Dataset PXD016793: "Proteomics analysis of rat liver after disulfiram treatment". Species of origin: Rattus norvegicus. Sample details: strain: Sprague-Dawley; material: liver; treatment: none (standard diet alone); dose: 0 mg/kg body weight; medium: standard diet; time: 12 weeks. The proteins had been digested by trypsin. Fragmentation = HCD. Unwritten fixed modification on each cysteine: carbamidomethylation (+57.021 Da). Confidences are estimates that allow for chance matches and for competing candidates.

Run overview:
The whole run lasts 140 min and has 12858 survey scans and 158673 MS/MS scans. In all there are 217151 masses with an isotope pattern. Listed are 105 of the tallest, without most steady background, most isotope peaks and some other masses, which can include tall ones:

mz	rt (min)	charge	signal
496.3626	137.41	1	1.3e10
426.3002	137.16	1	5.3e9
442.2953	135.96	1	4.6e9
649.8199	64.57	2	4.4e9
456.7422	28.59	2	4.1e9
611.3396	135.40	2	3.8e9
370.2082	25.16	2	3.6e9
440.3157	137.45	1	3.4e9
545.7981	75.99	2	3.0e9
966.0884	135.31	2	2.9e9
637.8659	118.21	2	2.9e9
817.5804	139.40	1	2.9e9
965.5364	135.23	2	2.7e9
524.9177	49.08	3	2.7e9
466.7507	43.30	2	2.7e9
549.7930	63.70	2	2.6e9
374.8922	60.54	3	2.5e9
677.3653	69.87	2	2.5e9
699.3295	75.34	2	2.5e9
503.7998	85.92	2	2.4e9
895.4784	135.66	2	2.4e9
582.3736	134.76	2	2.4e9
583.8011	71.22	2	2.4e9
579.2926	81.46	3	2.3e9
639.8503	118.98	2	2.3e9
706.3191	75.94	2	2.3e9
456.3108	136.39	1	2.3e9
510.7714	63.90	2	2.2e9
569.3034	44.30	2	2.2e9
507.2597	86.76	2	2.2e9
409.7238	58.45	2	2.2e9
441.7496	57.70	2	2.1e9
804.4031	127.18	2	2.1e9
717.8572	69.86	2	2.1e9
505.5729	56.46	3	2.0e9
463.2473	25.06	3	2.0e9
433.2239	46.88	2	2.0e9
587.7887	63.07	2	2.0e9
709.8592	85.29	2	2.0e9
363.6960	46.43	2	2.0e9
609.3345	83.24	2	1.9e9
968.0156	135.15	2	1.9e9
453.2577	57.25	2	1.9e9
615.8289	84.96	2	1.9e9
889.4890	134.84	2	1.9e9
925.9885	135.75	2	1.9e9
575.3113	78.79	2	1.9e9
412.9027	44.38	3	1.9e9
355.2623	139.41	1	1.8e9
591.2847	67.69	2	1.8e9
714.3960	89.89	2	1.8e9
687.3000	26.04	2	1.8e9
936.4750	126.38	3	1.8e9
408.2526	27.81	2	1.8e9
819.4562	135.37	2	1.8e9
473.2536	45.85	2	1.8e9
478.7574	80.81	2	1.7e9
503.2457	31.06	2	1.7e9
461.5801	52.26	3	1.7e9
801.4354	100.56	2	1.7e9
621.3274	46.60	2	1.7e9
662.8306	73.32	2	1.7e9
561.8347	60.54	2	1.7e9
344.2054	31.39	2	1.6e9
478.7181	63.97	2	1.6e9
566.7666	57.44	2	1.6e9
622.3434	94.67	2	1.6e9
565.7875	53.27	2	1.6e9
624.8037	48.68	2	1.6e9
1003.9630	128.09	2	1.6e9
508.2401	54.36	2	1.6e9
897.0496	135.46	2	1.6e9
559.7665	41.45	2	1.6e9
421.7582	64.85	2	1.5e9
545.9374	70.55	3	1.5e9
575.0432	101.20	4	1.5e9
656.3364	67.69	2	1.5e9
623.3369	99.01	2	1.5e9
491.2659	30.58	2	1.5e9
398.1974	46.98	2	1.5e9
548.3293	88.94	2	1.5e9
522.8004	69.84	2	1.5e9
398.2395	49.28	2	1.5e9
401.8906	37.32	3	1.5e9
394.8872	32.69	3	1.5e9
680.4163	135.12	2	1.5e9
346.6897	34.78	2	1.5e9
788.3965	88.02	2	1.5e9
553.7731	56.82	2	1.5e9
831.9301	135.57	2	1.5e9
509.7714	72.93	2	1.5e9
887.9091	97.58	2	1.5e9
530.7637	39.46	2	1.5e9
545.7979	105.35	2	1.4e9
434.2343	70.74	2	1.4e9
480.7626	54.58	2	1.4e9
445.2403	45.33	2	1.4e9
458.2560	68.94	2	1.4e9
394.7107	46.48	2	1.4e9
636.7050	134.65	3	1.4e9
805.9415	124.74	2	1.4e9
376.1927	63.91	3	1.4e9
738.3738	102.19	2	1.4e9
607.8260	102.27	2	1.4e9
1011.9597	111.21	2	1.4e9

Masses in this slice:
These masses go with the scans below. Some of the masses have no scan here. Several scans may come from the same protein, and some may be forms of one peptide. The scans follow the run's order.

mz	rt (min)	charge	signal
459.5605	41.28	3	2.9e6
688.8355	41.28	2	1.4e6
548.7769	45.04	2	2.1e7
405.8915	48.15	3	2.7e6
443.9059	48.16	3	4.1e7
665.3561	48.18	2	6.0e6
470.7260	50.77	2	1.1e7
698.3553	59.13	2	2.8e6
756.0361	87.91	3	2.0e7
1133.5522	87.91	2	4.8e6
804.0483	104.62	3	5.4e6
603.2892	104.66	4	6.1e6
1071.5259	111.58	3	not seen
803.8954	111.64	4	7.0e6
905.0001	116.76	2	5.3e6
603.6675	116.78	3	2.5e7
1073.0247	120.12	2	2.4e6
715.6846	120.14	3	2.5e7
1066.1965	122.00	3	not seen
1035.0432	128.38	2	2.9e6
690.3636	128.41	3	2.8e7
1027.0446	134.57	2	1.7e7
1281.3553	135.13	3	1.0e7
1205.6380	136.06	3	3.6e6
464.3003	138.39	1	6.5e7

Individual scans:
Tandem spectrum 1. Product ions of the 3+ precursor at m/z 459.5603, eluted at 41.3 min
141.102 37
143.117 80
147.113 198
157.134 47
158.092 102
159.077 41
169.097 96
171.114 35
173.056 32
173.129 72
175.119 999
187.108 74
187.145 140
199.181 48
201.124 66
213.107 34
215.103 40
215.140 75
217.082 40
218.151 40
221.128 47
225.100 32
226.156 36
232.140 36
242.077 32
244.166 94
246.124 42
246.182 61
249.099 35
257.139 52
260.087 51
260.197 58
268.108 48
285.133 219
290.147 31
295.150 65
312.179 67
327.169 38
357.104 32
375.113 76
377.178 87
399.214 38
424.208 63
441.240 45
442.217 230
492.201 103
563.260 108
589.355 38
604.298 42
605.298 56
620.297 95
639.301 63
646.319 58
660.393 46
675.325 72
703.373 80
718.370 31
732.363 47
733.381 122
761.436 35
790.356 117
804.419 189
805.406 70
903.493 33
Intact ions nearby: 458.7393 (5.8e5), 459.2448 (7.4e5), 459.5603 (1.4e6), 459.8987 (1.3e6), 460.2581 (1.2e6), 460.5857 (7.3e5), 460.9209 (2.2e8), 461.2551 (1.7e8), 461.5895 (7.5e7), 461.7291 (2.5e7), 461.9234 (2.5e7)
Assignment: VDGSDVALKDSDR [very strong, 99%]
Protein: Protein transport protein Sec31A (Sec31a, Q9Z2Q1)
Annotation: 158.092 [y1-NH3+], 175.119 [y1+], 187.108 [a2+], 215.103 [b2+], 242.077 [internal DGS-H2O], 260.087 [internal DGS], 290.147 [y2+], 375.113 [internal DGSD], 377.178 [y3+], 492.201 [y4+], 620.297 [y5+], 639.301 [y12++], 733.381 [y6+], 804.419 [y7+], 903.493 [y8+]

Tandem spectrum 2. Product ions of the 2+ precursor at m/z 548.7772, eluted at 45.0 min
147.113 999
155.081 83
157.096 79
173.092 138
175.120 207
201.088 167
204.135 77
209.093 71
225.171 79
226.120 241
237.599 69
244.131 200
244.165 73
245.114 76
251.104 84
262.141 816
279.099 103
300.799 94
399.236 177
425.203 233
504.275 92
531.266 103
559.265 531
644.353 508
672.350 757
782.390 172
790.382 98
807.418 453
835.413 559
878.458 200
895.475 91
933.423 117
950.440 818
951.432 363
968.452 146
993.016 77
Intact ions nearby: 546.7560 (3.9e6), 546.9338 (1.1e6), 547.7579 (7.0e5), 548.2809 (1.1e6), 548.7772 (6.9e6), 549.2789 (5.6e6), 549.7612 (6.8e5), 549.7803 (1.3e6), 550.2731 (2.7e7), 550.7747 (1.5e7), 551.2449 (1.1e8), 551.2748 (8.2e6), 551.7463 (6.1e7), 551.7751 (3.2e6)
Assignment: RLECLYDK [very strong, 98%]
Protein: Protein transport protein Sec31A (Sec31a, Q9Z2Q1)
Annotation: 147.113 [y1+], 244.131 [y2-H2O+], 245.114 [y2-NH3+], 251.104 [internal YD-CO], 262.141 [y2+], 279.099 [internal YD], 399.236 [b3+], 425.203 [y3+], 559.265 [b4+], 644.353 [a5+], 672.350 [b5+], 807.418 [a6+], 835.413 [b6+], 950.440 [b7+]

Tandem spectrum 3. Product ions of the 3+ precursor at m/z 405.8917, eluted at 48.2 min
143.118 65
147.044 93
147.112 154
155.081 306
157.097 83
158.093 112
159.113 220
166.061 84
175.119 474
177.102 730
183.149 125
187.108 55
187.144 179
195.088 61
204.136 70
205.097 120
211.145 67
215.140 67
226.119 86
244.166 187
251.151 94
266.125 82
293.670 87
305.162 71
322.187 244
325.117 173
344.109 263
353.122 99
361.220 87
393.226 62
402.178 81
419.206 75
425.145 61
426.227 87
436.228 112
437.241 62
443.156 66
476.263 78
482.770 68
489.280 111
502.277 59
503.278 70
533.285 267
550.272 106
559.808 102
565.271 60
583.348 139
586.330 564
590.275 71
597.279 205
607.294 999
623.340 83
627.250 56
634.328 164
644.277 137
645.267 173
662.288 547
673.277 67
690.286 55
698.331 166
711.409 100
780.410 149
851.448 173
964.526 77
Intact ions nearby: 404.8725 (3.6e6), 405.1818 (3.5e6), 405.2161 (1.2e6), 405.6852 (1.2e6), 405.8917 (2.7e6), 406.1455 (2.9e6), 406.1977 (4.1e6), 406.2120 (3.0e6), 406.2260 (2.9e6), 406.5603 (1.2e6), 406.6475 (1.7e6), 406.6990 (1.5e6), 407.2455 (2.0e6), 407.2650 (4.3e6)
Assignment: PGPLAGHPQVSR [very strong, 99%]
Protein: Protein transport protein Sec31A (Sec31a, Q9Z2Q1)
Annotation: 155.081 [b2+], 158.093 [y1-NH3+], 175.119 [y1+], 266.125 [internal AGH], 293.670 [y5++], 361.220 [y3+], 426.227 [y8++], 476.263 [internal PLAGH], 482.770 [y9++], 489.280 [y4+], 559.808 [y11++], 586.330 [y5+], 780.410 [y7+], 851.448 [y8+], 964.526 [y9+]

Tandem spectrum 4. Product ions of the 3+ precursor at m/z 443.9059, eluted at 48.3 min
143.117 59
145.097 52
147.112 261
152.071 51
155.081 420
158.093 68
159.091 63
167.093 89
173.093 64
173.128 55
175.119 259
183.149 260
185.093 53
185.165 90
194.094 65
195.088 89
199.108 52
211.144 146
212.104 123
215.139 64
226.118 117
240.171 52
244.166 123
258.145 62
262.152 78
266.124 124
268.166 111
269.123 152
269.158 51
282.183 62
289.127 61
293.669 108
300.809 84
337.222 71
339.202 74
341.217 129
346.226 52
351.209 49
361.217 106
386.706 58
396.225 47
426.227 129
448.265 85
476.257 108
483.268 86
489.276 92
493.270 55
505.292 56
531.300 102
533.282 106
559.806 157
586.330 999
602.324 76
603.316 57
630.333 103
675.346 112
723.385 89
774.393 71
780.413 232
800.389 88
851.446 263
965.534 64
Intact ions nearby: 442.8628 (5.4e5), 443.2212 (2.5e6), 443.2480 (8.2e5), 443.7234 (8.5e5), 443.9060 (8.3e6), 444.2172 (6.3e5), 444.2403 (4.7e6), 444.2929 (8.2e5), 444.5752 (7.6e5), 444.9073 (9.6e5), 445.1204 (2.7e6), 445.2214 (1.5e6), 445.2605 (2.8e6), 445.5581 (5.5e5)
Relative to scan 3, this peptide measures about 114.04 Da heavier. The two peak together, so the shorter may have broken off the longer in the ion source. Shared peaks include that scan's y3+, y4+, y5+, y5++, y7+, y8+, y8++ and y11++. Shifted by that mass: that scan's b2+ to 269.123 (b4+ here).
Assignment: GGPGPLAGHPQVSR [very strong, 99%]
Protein: Protein transport protein Sec31A (Sec31a, Q9Z2Q1)
Annotation: 155.081 [internal GP], 158.093 [y1-NH3+], 167.093 [internal GH-CO], 175.119 [y1+], 183.149 [internal PL-CO], 194.094 [b3-H2O+], 195.088 [internal GH], 211.144 [internal PL], 212.104 [b3+], 226.118 [internal PQ], 262.152 [y2+], 266.124 [internal AGH], 268.166 [internal GPL], 269.123 [b4+], 282.183 [internal PLA], 293.669 [y5++], 339.202 [internal GPLA], 361.217 [y3+], 426.227 [y8++], 476.257 [internal PLAGH], 489.276 [y4+], 531.300 [y10++], 559.806 [y11++], 586.330 [y5+], 723.385 [y6+], 780.413 [y7+], 851.446 [y8+]

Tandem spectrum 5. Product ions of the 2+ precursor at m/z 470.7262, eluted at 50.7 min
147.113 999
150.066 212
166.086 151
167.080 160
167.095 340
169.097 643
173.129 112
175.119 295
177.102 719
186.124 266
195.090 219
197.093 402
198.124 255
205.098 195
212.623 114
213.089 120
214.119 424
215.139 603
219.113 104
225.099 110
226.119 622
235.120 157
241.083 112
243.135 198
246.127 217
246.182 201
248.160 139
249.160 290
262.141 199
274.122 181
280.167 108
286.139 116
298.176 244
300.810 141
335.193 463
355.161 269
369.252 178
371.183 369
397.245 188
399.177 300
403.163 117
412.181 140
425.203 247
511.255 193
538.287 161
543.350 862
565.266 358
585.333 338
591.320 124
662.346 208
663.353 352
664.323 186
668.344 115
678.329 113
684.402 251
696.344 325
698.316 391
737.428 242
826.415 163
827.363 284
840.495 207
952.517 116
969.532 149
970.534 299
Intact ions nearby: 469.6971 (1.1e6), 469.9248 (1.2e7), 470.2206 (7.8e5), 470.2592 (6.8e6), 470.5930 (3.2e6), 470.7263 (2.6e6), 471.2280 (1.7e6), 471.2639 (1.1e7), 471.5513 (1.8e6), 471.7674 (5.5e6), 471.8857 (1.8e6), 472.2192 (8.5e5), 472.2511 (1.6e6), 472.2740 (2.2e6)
Against scan 2, the neutral mass is about 156.10 Da lighter. The peaks in common include that scan's y1+, y2+ and y3+. Moved by the same mass: that scan's b3+ to 243.135 (b2+ here), b4+ to 403.163 (b3+ here).
Assignment: LECLYDK [very strong, 99%]
Protein: Protein transport protein Sec31A (Sec31a, Q9Z2Q1)
Annotation: 147.113 [y1+], 215.139 [a2+], 243.135 [b2+], 262.141 [y2+], 403.163 [b3+], 425.203 [y3+], 538.287 [y4+], 698.316 [y5+], 827.363 [y6+]
Probably mixed in: VNPQEGVVLHSTK [z=3] - 214.119 [b2+], 248.160 [y2+], 335.193 [y3+], 585.333 [y5+], 684.402 [y6+], 840.495 [y8+], 969.532 [y9+]

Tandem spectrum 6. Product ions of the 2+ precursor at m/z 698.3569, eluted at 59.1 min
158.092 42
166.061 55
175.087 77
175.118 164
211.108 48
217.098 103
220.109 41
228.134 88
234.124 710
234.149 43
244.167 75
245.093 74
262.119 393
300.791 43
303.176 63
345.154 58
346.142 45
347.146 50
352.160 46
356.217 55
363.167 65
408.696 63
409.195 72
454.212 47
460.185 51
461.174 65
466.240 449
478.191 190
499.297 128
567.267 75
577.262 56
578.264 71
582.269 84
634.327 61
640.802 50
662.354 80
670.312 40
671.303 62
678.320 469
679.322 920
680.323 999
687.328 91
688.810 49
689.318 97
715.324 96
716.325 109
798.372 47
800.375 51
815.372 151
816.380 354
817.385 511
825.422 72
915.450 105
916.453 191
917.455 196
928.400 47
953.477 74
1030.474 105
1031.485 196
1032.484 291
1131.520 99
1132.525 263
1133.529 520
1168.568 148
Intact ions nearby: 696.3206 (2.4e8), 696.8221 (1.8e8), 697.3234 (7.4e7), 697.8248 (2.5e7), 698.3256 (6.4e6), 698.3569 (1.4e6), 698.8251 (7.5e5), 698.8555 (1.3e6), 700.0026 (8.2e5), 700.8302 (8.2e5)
Assignment: VQSQQYYPQVR [strong, 90%]
Protein: Protein transport protein Sec31A (Sec31a, Q9Z2Q1)
Annotation: 158.092 [y1-NH3+], 175.118 [y1+], 211.108 [b2-NH3+], 228.134 [b2+], 499.297 [y4+], 662.354 [y5+], 825.422 [y6+], 953.477 [y7+], 1168.568 [y9+]

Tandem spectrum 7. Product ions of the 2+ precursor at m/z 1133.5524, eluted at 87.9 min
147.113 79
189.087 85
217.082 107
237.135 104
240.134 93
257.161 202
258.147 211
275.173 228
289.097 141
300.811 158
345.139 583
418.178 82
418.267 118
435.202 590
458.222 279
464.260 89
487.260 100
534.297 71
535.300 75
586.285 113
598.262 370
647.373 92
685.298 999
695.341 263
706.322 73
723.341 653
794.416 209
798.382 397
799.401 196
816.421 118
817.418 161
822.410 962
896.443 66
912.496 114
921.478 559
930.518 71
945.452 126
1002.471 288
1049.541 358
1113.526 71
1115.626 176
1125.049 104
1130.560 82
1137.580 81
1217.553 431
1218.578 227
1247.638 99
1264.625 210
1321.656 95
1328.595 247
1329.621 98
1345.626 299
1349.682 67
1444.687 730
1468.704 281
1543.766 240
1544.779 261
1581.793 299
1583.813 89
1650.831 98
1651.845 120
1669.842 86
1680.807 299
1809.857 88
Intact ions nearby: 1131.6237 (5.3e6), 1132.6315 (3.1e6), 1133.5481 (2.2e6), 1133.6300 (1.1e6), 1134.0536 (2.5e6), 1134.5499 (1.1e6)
Assignment: SEQLQHVVQSQGFISYCQK [very strong, 99%]
Protein: Protein transport protein Sec31A (Sec31a, Q9Z2Q1)
Annotation: 147.113 [y1+], 189.087 [a2+], 217.082 [b2+], 237.135 [internal HV], 257.161 [y2-H2O+], 258.147 [y2-NH3+], 275.173 [y2+], 289.097 [internal CQ], 345.139 [b3+], 418.178 [y3-NH3+], 435.202 [y3+], 458.222 [b4+], 464.260 [internal QHVV], 586.285 [b5+], 598.262 [y4+], 685.298 [y5+], 706.322 [b6-NH3+], 723.341 [b6+], 794.416 [a7+], 798.382 [y6+], 822.410 [b7+], 896.443 [y15-NH3++], 921.478 [b8+], 945.452 [y7+], 1002.471 [y8+], 1049.541 [b9+], 1125.049 [precursor-NH3++], 1217.553 [y10+], 1264.625 [b11+], 1321.656 [b12+], 1328.595 [y11-NH3+], 1345.626 [y11+], 1444.687 [y12+], 1468.704 [b13+], 1543.766 [y13+], 1544.779 [y13+ iso1], 1581.793 [b14+], 1650.831 [b15-H2O+], 1651.845 [b15-H2O+ iso1], 1680.807 [y14+]

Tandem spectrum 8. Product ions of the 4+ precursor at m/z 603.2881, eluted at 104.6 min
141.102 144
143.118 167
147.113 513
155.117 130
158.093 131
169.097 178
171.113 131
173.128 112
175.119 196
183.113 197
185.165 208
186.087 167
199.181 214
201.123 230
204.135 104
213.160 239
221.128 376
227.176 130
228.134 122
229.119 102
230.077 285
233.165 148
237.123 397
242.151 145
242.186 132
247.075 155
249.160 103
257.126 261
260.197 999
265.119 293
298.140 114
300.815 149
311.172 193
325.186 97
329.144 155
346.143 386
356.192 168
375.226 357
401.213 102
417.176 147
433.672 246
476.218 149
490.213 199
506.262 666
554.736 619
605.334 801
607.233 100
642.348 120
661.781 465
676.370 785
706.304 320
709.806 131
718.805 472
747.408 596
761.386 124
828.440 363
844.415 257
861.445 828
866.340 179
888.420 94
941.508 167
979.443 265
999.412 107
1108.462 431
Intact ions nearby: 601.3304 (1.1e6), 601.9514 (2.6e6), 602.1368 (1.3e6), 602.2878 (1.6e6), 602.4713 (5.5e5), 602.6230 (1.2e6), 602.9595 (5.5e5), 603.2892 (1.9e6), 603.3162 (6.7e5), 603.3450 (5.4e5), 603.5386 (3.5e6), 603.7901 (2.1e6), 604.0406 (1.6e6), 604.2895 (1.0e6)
Assignment: AGGM[Oxidation]HHVCIEVDNINAAVMDLK [very strong, 99%]
Protein: Methylmalonyl CoA epimerase (Mcee, A0A8I6AMQ5)
Annotation: 143.118 [internal AV-CO], 147.113 [y1+], 158.093 [a3+], 171.113 [internal AV], 186.087 [b3+], 201.123 [internal EV-CO], 228.134 [internal NI], 229.119 [internal EV], 230.077 [internal DN], 242.151 [internal AAV], 242.186 [y2-H2O+], 247.075 [internal MD], 257.126 [internal NAA], 260.197 [y2+], 329.144 [internal VDN], 346.143 [internal VMD], 356.192 [internal NAAV], 375.226 [y3+], 433.672 [b8++], 490.213 [b9++], 506.262 [y4+], 554.736 [b10++], 605.334 [y5+], 607.233 [b6+], 661.781 [b12++], 676.370 [y6+], 706.304 [b7+], 709.806 [b13-H2O++], 718.805 [b13++], 747.408 [y7+], 844.415 [y8-NH3+], 861.445 [y8+], 866.340 [b8+], 1108.462 [b10+]

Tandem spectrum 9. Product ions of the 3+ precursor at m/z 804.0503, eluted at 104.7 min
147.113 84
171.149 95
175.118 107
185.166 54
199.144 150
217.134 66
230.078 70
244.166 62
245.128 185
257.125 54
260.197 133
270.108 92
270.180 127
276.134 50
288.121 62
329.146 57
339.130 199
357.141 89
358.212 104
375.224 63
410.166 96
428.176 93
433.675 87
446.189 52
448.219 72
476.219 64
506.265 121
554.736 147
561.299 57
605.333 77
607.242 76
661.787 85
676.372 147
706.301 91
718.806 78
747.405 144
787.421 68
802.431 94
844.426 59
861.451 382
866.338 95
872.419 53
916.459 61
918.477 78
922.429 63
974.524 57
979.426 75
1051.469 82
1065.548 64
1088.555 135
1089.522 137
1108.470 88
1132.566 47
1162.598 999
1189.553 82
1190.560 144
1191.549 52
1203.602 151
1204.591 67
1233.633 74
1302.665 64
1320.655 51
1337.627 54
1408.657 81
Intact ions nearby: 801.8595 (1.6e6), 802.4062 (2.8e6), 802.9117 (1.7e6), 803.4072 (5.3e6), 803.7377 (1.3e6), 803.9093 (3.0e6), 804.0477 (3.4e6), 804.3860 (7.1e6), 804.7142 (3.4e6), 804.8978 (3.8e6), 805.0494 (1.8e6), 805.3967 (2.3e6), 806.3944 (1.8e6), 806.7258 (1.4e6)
Same neutral mass as scan 8, at another charge and at about the same time. Shared peaks include scan 8's y1+, y2+, y3+, y4+, y5+, y6+, y7+ and y8+.
Assignment: AGGM[Oxidation]HHVCIEVDNINAAVMDLK [very strong, 99%]
Protein: Methylmalonyl CoA epimerase (Mcee, A0A8I6AMQ5)
Annotation: 147.113 [y1+], 257.125 [internal NAA], 260.197 [y2+], 329.146 [internal VDN], 375.224 [y3+], 433.675 [b8++], 506.265 [y4+], 554.736 [b10++], 605.333 [y5+], 607.242 [b6+], 661.787 [b12++], 676.372 [y6+], 706.301 [b7+], 718.806 [b13++], 747.405 [y7+], 844.426 [y8-NH3+], 861.451 [y8+], 866.338 [b8+], 974.524 [y9+], 979.426 [b9+], 1108.470 [b10+], 1203.602 [y11+], 1302.665 [y12+]

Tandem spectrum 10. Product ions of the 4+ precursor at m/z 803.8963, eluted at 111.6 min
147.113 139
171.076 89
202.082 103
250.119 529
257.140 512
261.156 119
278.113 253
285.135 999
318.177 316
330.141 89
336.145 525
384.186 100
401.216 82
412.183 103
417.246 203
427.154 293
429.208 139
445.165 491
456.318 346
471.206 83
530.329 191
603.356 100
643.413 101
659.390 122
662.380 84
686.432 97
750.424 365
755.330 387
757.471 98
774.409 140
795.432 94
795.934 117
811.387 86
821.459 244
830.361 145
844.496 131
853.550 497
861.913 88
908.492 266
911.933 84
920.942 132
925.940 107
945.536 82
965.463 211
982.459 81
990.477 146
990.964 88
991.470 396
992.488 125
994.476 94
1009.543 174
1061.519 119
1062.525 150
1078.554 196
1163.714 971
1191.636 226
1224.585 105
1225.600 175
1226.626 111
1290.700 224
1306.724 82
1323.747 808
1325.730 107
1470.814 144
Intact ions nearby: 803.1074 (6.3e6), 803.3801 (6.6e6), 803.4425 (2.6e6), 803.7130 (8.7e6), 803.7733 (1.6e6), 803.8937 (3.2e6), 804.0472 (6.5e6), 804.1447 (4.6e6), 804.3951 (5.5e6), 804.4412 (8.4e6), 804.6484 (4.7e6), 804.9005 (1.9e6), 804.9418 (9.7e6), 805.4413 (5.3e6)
Assignment: NYSEGLTVHTHIVSTSNFSETSAFM[Oxidation]PVLK [strong, 90%]
Protein: Protein transport protein Sec31A (Sec31a, Q9Z2Q1)
Annotation: 147.113 [y1+], 250.119 [a2+], 278.113 [b2+], 456.318 [y4+], 603.356 [y5+], 750.424 [y6+], 821.459 [y7+], 844.496 [y8-CH4SO+], 908.492 [y8+], 911.933 [b17-H2O++], 920.942 [b17++], 945.536 [y9-CH4SO+], 994.476 [b18++], 1009.543 [y9+], 1225.600 [y11+]

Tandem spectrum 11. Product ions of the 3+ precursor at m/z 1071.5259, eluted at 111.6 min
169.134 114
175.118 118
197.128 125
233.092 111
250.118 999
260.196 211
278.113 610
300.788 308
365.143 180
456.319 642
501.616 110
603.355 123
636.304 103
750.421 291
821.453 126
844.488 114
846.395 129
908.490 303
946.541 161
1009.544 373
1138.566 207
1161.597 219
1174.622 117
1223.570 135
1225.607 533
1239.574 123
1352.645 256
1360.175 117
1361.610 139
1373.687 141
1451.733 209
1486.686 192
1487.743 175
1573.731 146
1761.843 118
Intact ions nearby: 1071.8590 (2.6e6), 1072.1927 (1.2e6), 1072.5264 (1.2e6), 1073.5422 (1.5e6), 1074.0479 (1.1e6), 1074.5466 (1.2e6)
Same neutral mass as scan 10, in a different charge state and at about the same time. Recurring here: that scan's b2+, y4+, y5+, y6+, y7+, y8+, y9+ and y11+.
Assignment: NYSEGLTVHTHIVSTSNFSETSAFM[Oxidation]PVLK [very strong, 99%]
Protein: Protein transport protein Sec31A (Sec31a, Q9Z2Q1)
Annotation: 169.134 [internal PV-CO], 197.128 [internal PV], 250.118 [a2+], 260.196 [y2+], 278.113 [b2+], 365.143 [b3+], 456.319 [y4+], 603.355 [y5+], 750.421 [y6+], 821.453 [y7+], 844.488 [y8-CH4SO+], 846.395 [b8-H2O+], 908.490 [y8+], 1009.544 [y9+], 1138.566 [y10+], 1223.570 [b23-NH3++], 1225.607 [y11+], 1239.574 [b11+], 1352.645 [b12+], 1360.175 [y25++], 1451.733 [b13+], 1573.731 [y14+], 1761.843 [y16+]

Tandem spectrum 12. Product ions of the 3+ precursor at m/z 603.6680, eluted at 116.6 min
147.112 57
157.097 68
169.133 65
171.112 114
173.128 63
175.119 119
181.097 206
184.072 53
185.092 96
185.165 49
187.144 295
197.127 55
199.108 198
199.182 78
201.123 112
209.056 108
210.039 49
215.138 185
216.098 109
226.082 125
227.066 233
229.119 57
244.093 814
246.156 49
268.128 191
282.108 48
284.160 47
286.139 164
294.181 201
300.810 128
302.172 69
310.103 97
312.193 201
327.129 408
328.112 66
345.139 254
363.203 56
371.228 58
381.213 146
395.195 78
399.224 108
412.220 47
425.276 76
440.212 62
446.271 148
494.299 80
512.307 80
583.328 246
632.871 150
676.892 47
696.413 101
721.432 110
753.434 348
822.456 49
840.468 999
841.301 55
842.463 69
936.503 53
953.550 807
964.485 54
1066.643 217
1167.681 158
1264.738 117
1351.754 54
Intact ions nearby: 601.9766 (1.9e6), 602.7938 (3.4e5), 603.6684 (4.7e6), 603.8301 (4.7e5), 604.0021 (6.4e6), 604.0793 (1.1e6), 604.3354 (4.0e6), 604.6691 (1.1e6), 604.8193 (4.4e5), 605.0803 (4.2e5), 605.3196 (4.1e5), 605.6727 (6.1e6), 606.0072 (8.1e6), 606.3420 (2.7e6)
Assignment: DQTLSPTIISGLHSIAR [very strong, 99%]
Protein: Protein transport protein Sec31A (Sec31a, Q9Z2Q1)
Annotation: 157.097 [internal SP-CO], 171.112 [internal GL], 173.128 [internal LS-CO], 175.119 [y1+], 181.097 [internal PT-H2O], 185.092 [internal SP], 187.144 [internal TL-CO], 197.127 [internal TL-H2O], 199.108 [internal PT], 201.123 [internal LS], 215.138 [internal TL], 216.098 [a2+], 226.082 [b2-H2O+], 227.066 [b2-NH3+], 244.093 [b2+], 246.156 [y2+], 268.128 [internal SPT-H2O], 284.160 [internal TLS-H2O], 286.139 [internal SPT], 294.181 [internal PTI-H2O], 302.172 [internal TLS], 312.193 [internal PTI], 327.129 [b3-H2O+], 328.112 [b3-NH3+], 345.139 [b3+], 371.228 [internal IISG], 399.224 [internal TLSP], 412.220 [y8-NH3++], 425.276 [internal PTII], 440.212 [b4-H2O+], 446.271 [y4+], 512.307 [internal PTIIS], 583.328 [y5+], 632.871 [y12++], 696.413 [y6+], 753.434 [y7+], 822.456 [y8-H2O+], 840.468 [y8+], 953.550 [y9+], 1066.643 [y10+], 1167.681 [y11+], 1264.738 [y12+], 1351.754 [y13+]

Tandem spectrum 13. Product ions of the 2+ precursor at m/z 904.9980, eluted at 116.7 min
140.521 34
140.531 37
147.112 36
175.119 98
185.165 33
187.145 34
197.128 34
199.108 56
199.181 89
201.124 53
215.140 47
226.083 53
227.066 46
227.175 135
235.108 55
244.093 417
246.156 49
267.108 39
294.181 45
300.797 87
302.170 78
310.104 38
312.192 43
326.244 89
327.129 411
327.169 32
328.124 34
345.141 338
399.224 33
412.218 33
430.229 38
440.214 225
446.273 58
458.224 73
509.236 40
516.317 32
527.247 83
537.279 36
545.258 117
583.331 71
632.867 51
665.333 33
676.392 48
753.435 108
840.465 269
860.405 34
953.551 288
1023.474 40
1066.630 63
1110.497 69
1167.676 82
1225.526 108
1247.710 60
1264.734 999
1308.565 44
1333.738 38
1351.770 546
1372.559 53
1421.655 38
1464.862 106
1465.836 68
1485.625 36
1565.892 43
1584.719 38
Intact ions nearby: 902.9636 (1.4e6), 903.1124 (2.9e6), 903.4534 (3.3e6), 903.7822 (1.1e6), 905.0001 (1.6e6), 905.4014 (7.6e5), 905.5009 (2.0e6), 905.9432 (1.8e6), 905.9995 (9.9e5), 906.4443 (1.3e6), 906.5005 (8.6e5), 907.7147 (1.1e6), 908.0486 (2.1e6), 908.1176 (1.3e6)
Same neutral mass as scan 12, at another charge and at about the same time. Recurring here: scan 12's y7+, y8+, y9+, y10+, y11+, y12+, y12++ and y13+.
Assignment: DQTLSPTIISGLHSIAR [very strong, 99%]
Protein: Protein transport protein Sec31A (Sec31a, Q9Z2Q1)
Annotation: 175.119 [y1+], 187.145 [internal TL-CO], 197.128 [internal TL-H2O], 199.108 [internal PT], 201.124 [internal LS], 215.140 [internal TL], 226.083 [b2-H2O+], 227.066 [b2-NH3+], 244.093 [b2+], 246.156 [y2+], 294.181 [internal PTI-H2O], 302.170 [internal TLS], 312.192 [internal PTI], 327.129 [b3-H2O+], 345.141 [b3+], 399.224 [internal TLSP], 412.218 [y8-NH3++], 430.229 [a4+], 440.214 [b4-H2O+], 446.273 [y4+], 458.224 [b4+], 527.247 [b5-H2O+], 545.258 [b5+], 583.331 [y5+], 632.867 [y12++], 676.392 [y13++], 753.435 [y7+], 840.465 [y8+], 953.551 [y9+], 1066.630 [y10+], 1167.676 [y11+], 1247.710 [y12-NH3+], 1264.734 [y12+], 1351.770 [y13+], 1464.862 [y14+], 1565.892 [y15+]
Probably mixed in: IIVIM[Oxidation]DSYDNDLVER [z=2] - 227.175 [b2+], 326.244 [b3+], 516.317 [y4+], 860.405 [y7+], 1023.474 [y8+], 1225.526 [y10+], 1372.559 [y11+], 1584.719 [y13+]

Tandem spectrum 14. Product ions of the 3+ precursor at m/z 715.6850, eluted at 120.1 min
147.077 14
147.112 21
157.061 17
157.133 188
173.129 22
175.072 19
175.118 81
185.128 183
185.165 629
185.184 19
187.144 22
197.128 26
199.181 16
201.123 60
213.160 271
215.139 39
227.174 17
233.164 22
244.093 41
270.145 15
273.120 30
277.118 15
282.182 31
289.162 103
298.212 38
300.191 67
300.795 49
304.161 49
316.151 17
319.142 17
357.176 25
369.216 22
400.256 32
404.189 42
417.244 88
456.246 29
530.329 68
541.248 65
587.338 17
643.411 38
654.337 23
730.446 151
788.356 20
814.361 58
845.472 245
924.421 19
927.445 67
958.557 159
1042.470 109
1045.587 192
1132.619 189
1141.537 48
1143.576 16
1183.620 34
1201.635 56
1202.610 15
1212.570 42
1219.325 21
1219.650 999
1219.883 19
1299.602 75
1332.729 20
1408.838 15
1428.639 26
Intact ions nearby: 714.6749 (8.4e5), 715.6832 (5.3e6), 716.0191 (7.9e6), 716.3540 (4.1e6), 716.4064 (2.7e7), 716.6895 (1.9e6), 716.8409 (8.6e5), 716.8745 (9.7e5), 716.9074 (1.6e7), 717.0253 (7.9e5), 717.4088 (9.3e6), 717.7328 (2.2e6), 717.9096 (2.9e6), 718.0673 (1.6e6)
Assignment: ALLTGNFESAVDLCLHDNR [very strong, 99%]
Protein: Protein transport protein Sec31A (Sec31a, Q9Z2Q1)
Annotation: 157.133 [a2+], 175.118 [y1+], 185.128 [b2+], 273.120 [internal TGN], 289.162 [y2+], 298.212 [b3+], 319.142 [internal GNF], 404.189 [y3+], 541.248 [y4+], 654.337 [y5+], 788.356 [y13++], 814.361 [y6+], 924.421 [y16++], 927.445 [y7+], 1042.470 [y8+], 1141.537 [y9+], 1212.570 [y10+], 1299.602 [y11+], 1428.639 [y12+]
Probably mixed in: VISSSLDSLILER [z=2] - 213.160 [b2+], 300.191 [b3+], 304.161 [y2+], 417.244 [y3+], 530.329 [y4+], 587.338 [b6+], 643.411 [y5+], 730.446 [y6+], 845.472 [y7+], 958.557 [y8+], 1045.587 [y9+], 1132.619 [y10+], 1219.650 [y11+], 1332.729 [y12+]

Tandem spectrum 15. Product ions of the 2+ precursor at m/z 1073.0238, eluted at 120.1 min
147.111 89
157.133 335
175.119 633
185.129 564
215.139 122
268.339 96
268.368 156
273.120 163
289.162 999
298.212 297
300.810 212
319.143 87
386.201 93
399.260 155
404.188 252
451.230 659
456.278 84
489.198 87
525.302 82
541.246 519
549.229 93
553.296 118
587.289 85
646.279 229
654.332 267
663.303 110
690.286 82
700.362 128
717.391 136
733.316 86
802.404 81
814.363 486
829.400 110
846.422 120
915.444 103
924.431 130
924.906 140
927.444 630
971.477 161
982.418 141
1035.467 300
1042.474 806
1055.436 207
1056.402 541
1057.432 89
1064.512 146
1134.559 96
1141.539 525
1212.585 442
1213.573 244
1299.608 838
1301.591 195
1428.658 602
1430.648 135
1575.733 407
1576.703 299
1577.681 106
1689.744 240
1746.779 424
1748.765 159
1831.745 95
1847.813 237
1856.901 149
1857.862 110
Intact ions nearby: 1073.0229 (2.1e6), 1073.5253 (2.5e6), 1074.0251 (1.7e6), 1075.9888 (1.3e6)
Same neutral mass as scan 14, at another charge and at about the same time. Shared peaks include that scan's y6+, y7+, y8+, y9+, y10+, y11+, y12+ and y16++.
Assignment: ALLTGNFESAVDLCLHDNR [very strong, 99%]
Protein: Protein transport protein Sec31A (Sec31a, Q9Z2Q1)
Annotation: 157.133 [a2+], 175.119 [y1+], 185.129 [b2+], 215.139 [internal LT], 273.120 [internal TGN], 289.162 [y2+], 298.212 [b3+], 319.143 [internal GNF], 386.201 [internal LTGN], 399.260 [b4+], 404.188 [y3+], 456.278 [b5+], 541.246 [y4+], 553.296 [b6-NH3+], 654.332 [y5+], 700.362 [b7-NH3+], 717.391 [b7+], 814.363 [y6+], 829.400 [b8-NH3+], 846.422 [b8+], 915.444 [b9-H2O+], 924.431 [y16++], 927.444 [y7+], 1042.474 [y8+], 1064.512 [precursor-NH3++], 1141.539 [y9+], 1212.585 [y10+], 1299.608 [y11+], 1428.658 [y12+], 1575.733 [y13+], 1689.744 [y14+], 1746.779 [y15+], 1847.813 [y16+], 1856.901 [b17+]

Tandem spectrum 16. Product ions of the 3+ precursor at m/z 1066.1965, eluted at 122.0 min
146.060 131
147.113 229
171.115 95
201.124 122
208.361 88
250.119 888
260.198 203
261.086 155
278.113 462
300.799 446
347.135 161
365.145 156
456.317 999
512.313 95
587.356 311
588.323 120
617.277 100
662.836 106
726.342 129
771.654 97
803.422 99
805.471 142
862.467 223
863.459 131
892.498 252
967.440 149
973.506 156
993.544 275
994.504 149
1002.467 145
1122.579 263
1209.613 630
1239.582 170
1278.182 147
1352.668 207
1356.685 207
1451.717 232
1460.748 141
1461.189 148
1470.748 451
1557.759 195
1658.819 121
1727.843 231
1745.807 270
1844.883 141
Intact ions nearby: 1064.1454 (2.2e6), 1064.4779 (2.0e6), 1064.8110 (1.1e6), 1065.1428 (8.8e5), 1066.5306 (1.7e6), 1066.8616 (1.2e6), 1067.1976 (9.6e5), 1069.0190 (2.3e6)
Relative to scan 11, the neutral mass is about 15.99 Da lighter. Shared peaks include scan 11's b2+, b3+, b11+, b12+, b13+, y2+ and y4+. Shifted by that mass: scan 11's y5+ to 587.356, y7+ to 805.471, y8+ to 892.498, y9+ to 993.544, y10+ to 1122.579.
Assignment: NYSEGLTVHTHIVSTSNFSETSAFMPVLK [very strong, 99%]
Protein: Protein transport protein Sec31A (Sec31a, Q9Z2Q1)
Annotation: 147.113 [y1+], 201.124 [internal TV], 250.119 [a2+], 260.198 [y2+], 261.086 [b2-NH3+], 278.113 [b2+], 347.135 [b3-H2O+], 365.145 [b3+], 456.317 [y4+], 587.356 [y5+], 805.471 [y7+], 892.498 [y8+], 993.544 [y9+], 1122.579 [y10+], 1209.613 [y11+], 1239.582 [b11+], 1352.668 [b12+], 1356.685 [y12+], 1451.717 [b13+], 1470.748 [y13+], 1557.759 [y14+], 1658.819 [y15+], 1727.843 [y16-H2O+], 1844.883 [y17+]

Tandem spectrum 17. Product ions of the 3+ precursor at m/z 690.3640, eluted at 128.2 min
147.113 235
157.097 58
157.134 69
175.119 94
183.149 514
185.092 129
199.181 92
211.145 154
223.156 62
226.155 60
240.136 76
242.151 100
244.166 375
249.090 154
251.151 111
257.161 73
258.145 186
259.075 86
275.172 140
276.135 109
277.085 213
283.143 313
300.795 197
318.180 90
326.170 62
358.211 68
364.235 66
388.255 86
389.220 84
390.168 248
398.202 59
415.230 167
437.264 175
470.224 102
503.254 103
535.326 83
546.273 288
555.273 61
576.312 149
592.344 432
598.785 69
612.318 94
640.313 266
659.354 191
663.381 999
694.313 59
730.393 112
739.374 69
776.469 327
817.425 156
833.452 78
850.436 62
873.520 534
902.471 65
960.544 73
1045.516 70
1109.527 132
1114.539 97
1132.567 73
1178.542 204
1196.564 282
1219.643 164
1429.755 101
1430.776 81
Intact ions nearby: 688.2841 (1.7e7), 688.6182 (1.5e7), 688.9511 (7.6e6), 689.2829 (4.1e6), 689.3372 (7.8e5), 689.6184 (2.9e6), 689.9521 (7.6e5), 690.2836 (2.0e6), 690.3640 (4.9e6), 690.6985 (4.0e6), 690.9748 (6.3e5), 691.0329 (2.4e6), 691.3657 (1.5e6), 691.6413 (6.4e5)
Assignment: M[Oxidation]ELLHPLGSDSPIAGFLQK [very strong, 99%]
Protein: Methylmalonyl CoA epimerase (Mcee, A0A8I6AMQ5)
Annotation: 147.113 [y1+], 157.097 [internal SP-CO], 183.149 [internal PL-CO], 185.092 [internal SP], 211.145 [internal PL], 223.156 [internal LH-CO], 242.151 [internal LQ], 249.090 [a2+], 251.151 [internal LH], 257.161 [y2-H2O+], 258.145 [y2-NH3+], 259.075 [b2-H2O+], 275.172 [y2+], 276.135 [internal AGF], 277.085 [b2+], 318.180 [internal GFL], 326.170 [b3-CH4SO+], 364.235 [internal LLH], 388.255 [y3+], 389.220 [internal FLQ], 390.168 [b3+], 437.264 [y8++], 470.224 [internal PLGSD], 503.254 [b4+], 535.326 [y4+], 546.273 [b10-H2O++], 555.273 [b10++], 576.312 [b5-CH4SO+], 592.344 [y5+], 598.785 [b11++], 612.318 [a5+], 640.313 [b5+], 663.381 [y6+], 739.374 [b14++], 776.469 [y7+], 850.436 [b7+], 873.520 [y8+], 960.544 [y9+], 1109.527 [b10+], 1132.567 [b11-CH4SO+], 1178.542 [b11-H2O+], 1196.564 [b11+], 1219.643 [y12+], 1429.755 [y14+]

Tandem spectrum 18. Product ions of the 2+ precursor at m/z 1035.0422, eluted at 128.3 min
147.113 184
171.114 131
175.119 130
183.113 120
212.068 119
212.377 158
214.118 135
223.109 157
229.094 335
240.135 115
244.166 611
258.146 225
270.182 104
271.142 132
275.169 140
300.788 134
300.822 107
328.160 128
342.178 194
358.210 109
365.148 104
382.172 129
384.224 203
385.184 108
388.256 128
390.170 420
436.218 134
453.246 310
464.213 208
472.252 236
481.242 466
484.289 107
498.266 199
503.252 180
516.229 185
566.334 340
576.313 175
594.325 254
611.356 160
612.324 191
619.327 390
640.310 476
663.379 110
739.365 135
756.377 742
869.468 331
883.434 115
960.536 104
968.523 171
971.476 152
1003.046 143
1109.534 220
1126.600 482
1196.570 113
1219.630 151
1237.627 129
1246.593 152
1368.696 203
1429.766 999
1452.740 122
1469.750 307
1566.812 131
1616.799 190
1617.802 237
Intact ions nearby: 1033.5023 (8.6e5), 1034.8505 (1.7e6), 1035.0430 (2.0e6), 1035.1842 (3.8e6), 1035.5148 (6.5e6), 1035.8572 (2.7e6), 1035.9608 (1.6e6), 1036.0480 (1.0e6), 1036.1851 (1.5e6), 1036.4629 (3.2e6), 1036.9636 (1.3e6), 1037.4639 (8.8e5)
Same neutral mass as scan 17, at another charge and at about the same time. The peaks in common include that scan's b14++, y1+, y2+, y3+, y6+, y9+, y12+ and y14+.
Assignment: M[Oxidation]ELLHPLGSDSPIAGFLQK [very strong, 99%]
Protein: Methylmalonyl CoA epimerase (Mcee, A0A8I6AMQ5)
Annotation: 147.113 [y1+], 258.146 [y2-NH3+], 275.169 [y2+], 388.256 [y3+], 390.170 [b3+], 503.252 [b4+], 576.313 [b5-CH4SO+], 640.310 [b5+], 663.379 [y6+], 739.365 [b14++], 960.536 [y9+], 1003.046 [precursor-CH4SO++], 1109.534 [b10+], 1196.570 [b11+], 1219.630 [y12+], 1429.766 [y14+], 1566.812 [y15+]

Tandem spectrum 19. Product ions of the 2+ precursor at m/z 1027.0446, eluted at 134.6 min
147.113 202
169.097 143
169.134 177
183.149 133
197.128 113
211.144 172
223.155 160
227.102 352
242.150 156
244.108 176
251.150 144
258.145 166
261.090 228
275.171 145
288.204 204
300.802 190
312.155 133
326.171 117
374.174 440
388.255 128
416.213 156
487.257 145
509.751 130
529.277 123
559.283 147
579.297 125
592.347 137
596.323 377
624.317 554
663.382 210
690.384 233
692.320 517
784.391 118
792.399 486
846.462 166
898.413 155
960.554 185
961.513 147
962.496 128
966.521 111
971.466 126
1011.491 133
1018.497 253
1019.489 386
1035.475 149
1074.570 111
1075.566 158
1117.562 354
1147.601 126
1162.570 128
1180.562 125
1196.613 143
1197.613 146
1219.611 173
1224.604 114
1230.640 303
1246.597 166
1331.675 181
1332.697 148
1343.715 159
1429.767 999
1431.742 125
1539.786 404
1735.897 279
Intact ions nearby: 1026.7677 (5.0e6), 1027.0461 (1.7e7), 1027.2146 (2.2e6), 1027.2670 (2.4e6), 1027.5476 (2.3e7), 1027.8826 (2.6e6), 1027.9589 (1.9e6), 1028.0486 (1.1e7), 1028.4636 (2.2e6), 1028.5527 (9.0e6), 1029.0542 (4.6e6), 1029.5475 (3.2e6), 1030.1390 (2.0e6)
Compared with scan 18, this peptide measures about 16.00 Da lighter. The peaks in common include that scan's y1+, y2+, y3+, y6+, y9+ and y14+. Moved by the same mass: scan 18's b3+ to 374.174, b4+ to 487.257, b5+ to 624.317, b11+ to 1180.562.
Assignment: MELLHPLGSDSPIAGFLQK [very strong, 99%]
Protein: Methylmalonyl CoA epimerase (Mcee, A0A8I6AMQ5)
Annotation: 147.113 [y1+], 242.150 [internal IAG], 258.145 [y2-NH3+], 261.090 [b2+], 275.171 [y2+], 374.174 [b3+], 388.255 [y3+], 487.257 [b4+], 592.347 [y5+], 596.323 [a5+], 624.317 [b5+], 663.382 [y6+], 960.554 [y9+], 961.513 [y18++], 1075.566 [y10+], 1180.562 [b11+], 1429.767 [y14+]

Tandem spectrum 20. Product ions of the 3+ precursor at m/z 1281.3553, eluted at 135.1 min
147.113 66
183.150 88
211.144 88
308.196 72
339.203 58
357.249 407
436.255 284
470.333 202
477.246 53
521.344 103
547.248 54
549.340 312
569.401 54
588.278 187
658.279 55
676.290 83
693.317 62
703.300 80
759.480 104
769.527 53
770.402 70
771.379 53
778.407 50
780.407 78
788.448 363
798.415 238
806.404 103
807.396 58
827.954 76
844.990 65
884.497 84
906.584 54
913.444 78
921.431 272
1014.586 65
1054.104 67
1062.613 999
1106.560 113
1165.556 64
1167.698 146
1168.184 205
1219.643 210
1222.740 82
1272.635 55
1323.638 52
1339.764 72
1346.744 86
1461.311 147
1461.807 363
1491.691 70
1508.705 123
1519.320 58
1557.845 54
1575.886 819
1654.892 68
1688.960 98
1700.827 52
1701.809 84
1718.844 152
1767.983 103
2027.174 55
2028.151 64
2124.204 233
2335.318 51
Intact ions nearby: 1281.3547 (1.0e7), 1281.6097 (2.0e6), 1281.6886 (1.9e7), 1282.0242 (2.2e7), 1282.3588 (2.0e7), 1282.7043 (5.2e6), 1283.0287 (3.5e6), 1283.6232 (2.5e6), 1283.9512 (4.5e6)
Assignment: LSSSFGNLDPFGTGQPLPPLQIPQQTSQHSIVLPLK [strong, 90%]
Protein: Protein transport protein Sec31A (Sec31a, Q9Z2Q1)
Annotation: 147.113 [y1+], 183.150 [internal PL-CO], 211.144 [internal PL], 308.196 [internal PLP], 339.203 [internal QPL], 357.249 [y3+], 436.255 [internal QPLP], 470.333 [y4+], 549.340 [internal PPLQI], 569.401 [y5+], 588.278 [internal PFGTGQ], 676.290 [b7-NH3+], 693.317 [b7+], 769.527 [y7+], 778.407 [a8+], 788.448 [y14++], 806.404 [b8+], 844.990 [y15++], 906.584 [y8+], 921.431 [b9+], 1054.104 [y19-NH3++], 1062.613 [y19++], 1165.556 [b11+], 1167.698 [y21++], 1323.638 [b13+], 1461.311 [y27++], 1461.807 [y13-NH3+], 1491.691 [b15-NH3+], 1508.705 [b15+], 1575.886 [y14+], 1688.960 [y15+], 1700.827 [b17-H2O+], 1701.809 [b17-NH3+], 1718.844 [b17+], 2027.174 [y18+], 2124.204 [y19+]

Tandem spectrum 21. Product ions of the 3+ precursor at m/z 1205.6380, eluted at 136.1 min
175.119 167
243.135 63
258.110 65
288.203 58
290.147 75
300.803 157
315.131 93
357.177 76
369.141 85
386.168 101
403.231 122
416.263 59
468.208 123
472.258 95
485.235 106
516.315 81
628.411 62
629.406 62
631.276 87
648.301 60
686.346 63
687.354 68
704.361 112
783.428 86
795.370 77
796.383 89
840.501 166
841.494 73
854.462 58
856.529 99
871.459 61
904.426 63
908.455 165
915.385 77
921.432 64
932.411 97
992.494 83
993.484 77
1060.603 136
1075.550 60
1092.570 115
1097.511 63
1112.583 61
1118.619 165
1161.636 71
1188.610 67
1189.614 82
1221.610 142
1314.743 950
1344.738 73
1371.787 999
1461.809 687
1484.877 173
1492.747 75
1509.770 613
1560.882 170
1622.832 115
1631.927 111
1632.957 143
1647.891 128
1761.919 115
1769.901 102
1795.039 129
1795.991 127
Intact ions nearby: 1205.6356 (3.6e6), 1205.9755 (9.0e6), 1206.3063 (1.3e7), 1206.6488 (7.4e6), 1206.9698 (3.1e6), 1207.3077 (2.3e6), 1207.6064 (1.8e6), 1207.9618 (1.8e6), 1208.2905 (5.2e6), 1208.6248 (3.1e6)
Assignment: MSQYANLLAAQGSIAAALAFLPDNTNQPDIVQLR [strong, 90%]
Protein: Protein transport protein Sec31A (Sec31a, Q9Z2Q1)
Annotation: 175.119 [y1+], 288.203 [y2+], 416.263 [y3+], 628.411 [y5+], 840.501 [y7+], 904.426 [b8-NH3+], 921.432 [b8+], 992.494 [b9+], 1075.550 [y20-NH3++], 1492.747 [y13-NH3+], 1509.770 [y13+], 1622.832 [y14+], 1769.901 [y15+]

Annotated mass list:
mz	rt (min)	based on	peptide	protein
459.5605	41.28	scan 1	VDGSDVALKDSDR	Sec31a
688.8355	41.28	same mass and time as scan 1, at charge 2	VDGSDVALKDSDR	Sec31a
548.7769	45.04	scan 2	RLECLYDK	Sec31a
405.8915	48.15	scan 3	PGPLAGHPQVSR	Sec31a
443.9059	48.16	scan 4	GGPGPLAGHPQVSR	Sec31a
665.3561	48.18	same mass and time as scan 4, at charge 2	GGPGPLAGHPQVSR	Sec31a
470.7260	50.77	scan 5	LECLYDK	Sec31a
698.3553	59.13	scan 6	VQSQQYYPQVR	Sec31a
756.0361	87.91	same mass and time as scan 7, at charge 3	SEQLQHVVQSQGFISYCQK	Sec31a
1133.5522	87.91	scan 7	SEQLQHVVQSQGFISYCQK	Sec31a
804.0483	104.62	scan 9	AGGM[Oxidation]HHVCIEVDNINAAVMDLK	Mcee
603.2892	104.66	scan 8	AGGM[Oxidation]HHVCIEVDNINAAVMDLK	Mcee
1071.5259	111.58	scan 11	NYSEGLTVHTHIVSTSNFSETSAFM[Oxidation]PVLK	Sec31a
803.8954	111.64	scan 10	NYSEGLTVHTHIVSTSNFSETSAFM[Oxidation]PVLK	Sec31a
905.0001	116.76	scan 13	DQTLSPTIISGLHSIAR	Sec31a
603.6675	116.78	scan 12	DQTLSPTIISGLHSIAR	Sec31a
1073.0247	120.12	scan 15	ALLTGNFESAVDLCLHDNR	Sec31a
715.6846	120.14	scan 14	ALLTGNFESAVDLCLHDNR	Sec31a
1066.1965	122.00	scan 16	NYSEGLTVHTHIVSTSNFSETSAFMPVLK	Sec31a
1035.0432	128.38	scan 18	M[Oxidation]ELLHPLGSDSPIAGFLQK	Mcee
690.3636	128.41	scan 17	M[Oxidation]ELLHPLGSDSPIAGFLQK	Mcee
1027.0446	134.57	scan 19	MELLHPLGSDSPIAGFLQK	Mcee
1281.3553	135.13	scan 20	LSSSFGNLDPFGTGQPLPPLQIPQQTSQHSIVLPLK	Sec31a
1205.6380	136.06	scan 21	MSQYANLLAAQGSIAAALAFLPDNTNQPDIVQLR	Sec31a
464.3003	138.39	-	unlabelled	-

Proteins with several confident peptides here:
- Scans 1, 2, 3, 4, 5, 6, 7, 10, 11, 12, 13, 14, 15, 16, 20 and 21: 12 peptides of Protein transport protein Sec31A (Sec31a, Q9Z2Q1). These scans cover residues 349-384, 441-459, 510-522, 576-594, 750-783, 812-836, 1178-1185, 1188-1204 and 1210-1238 of its 1249 residues.
- Scans 8, 9, 17, 18 and 19: 2 peptides of Methylmalonyl CoA epimerase (Mcee, A0A8I6AMQ5). These scans cover residues 158-176 and 179-200 of its 238 residues.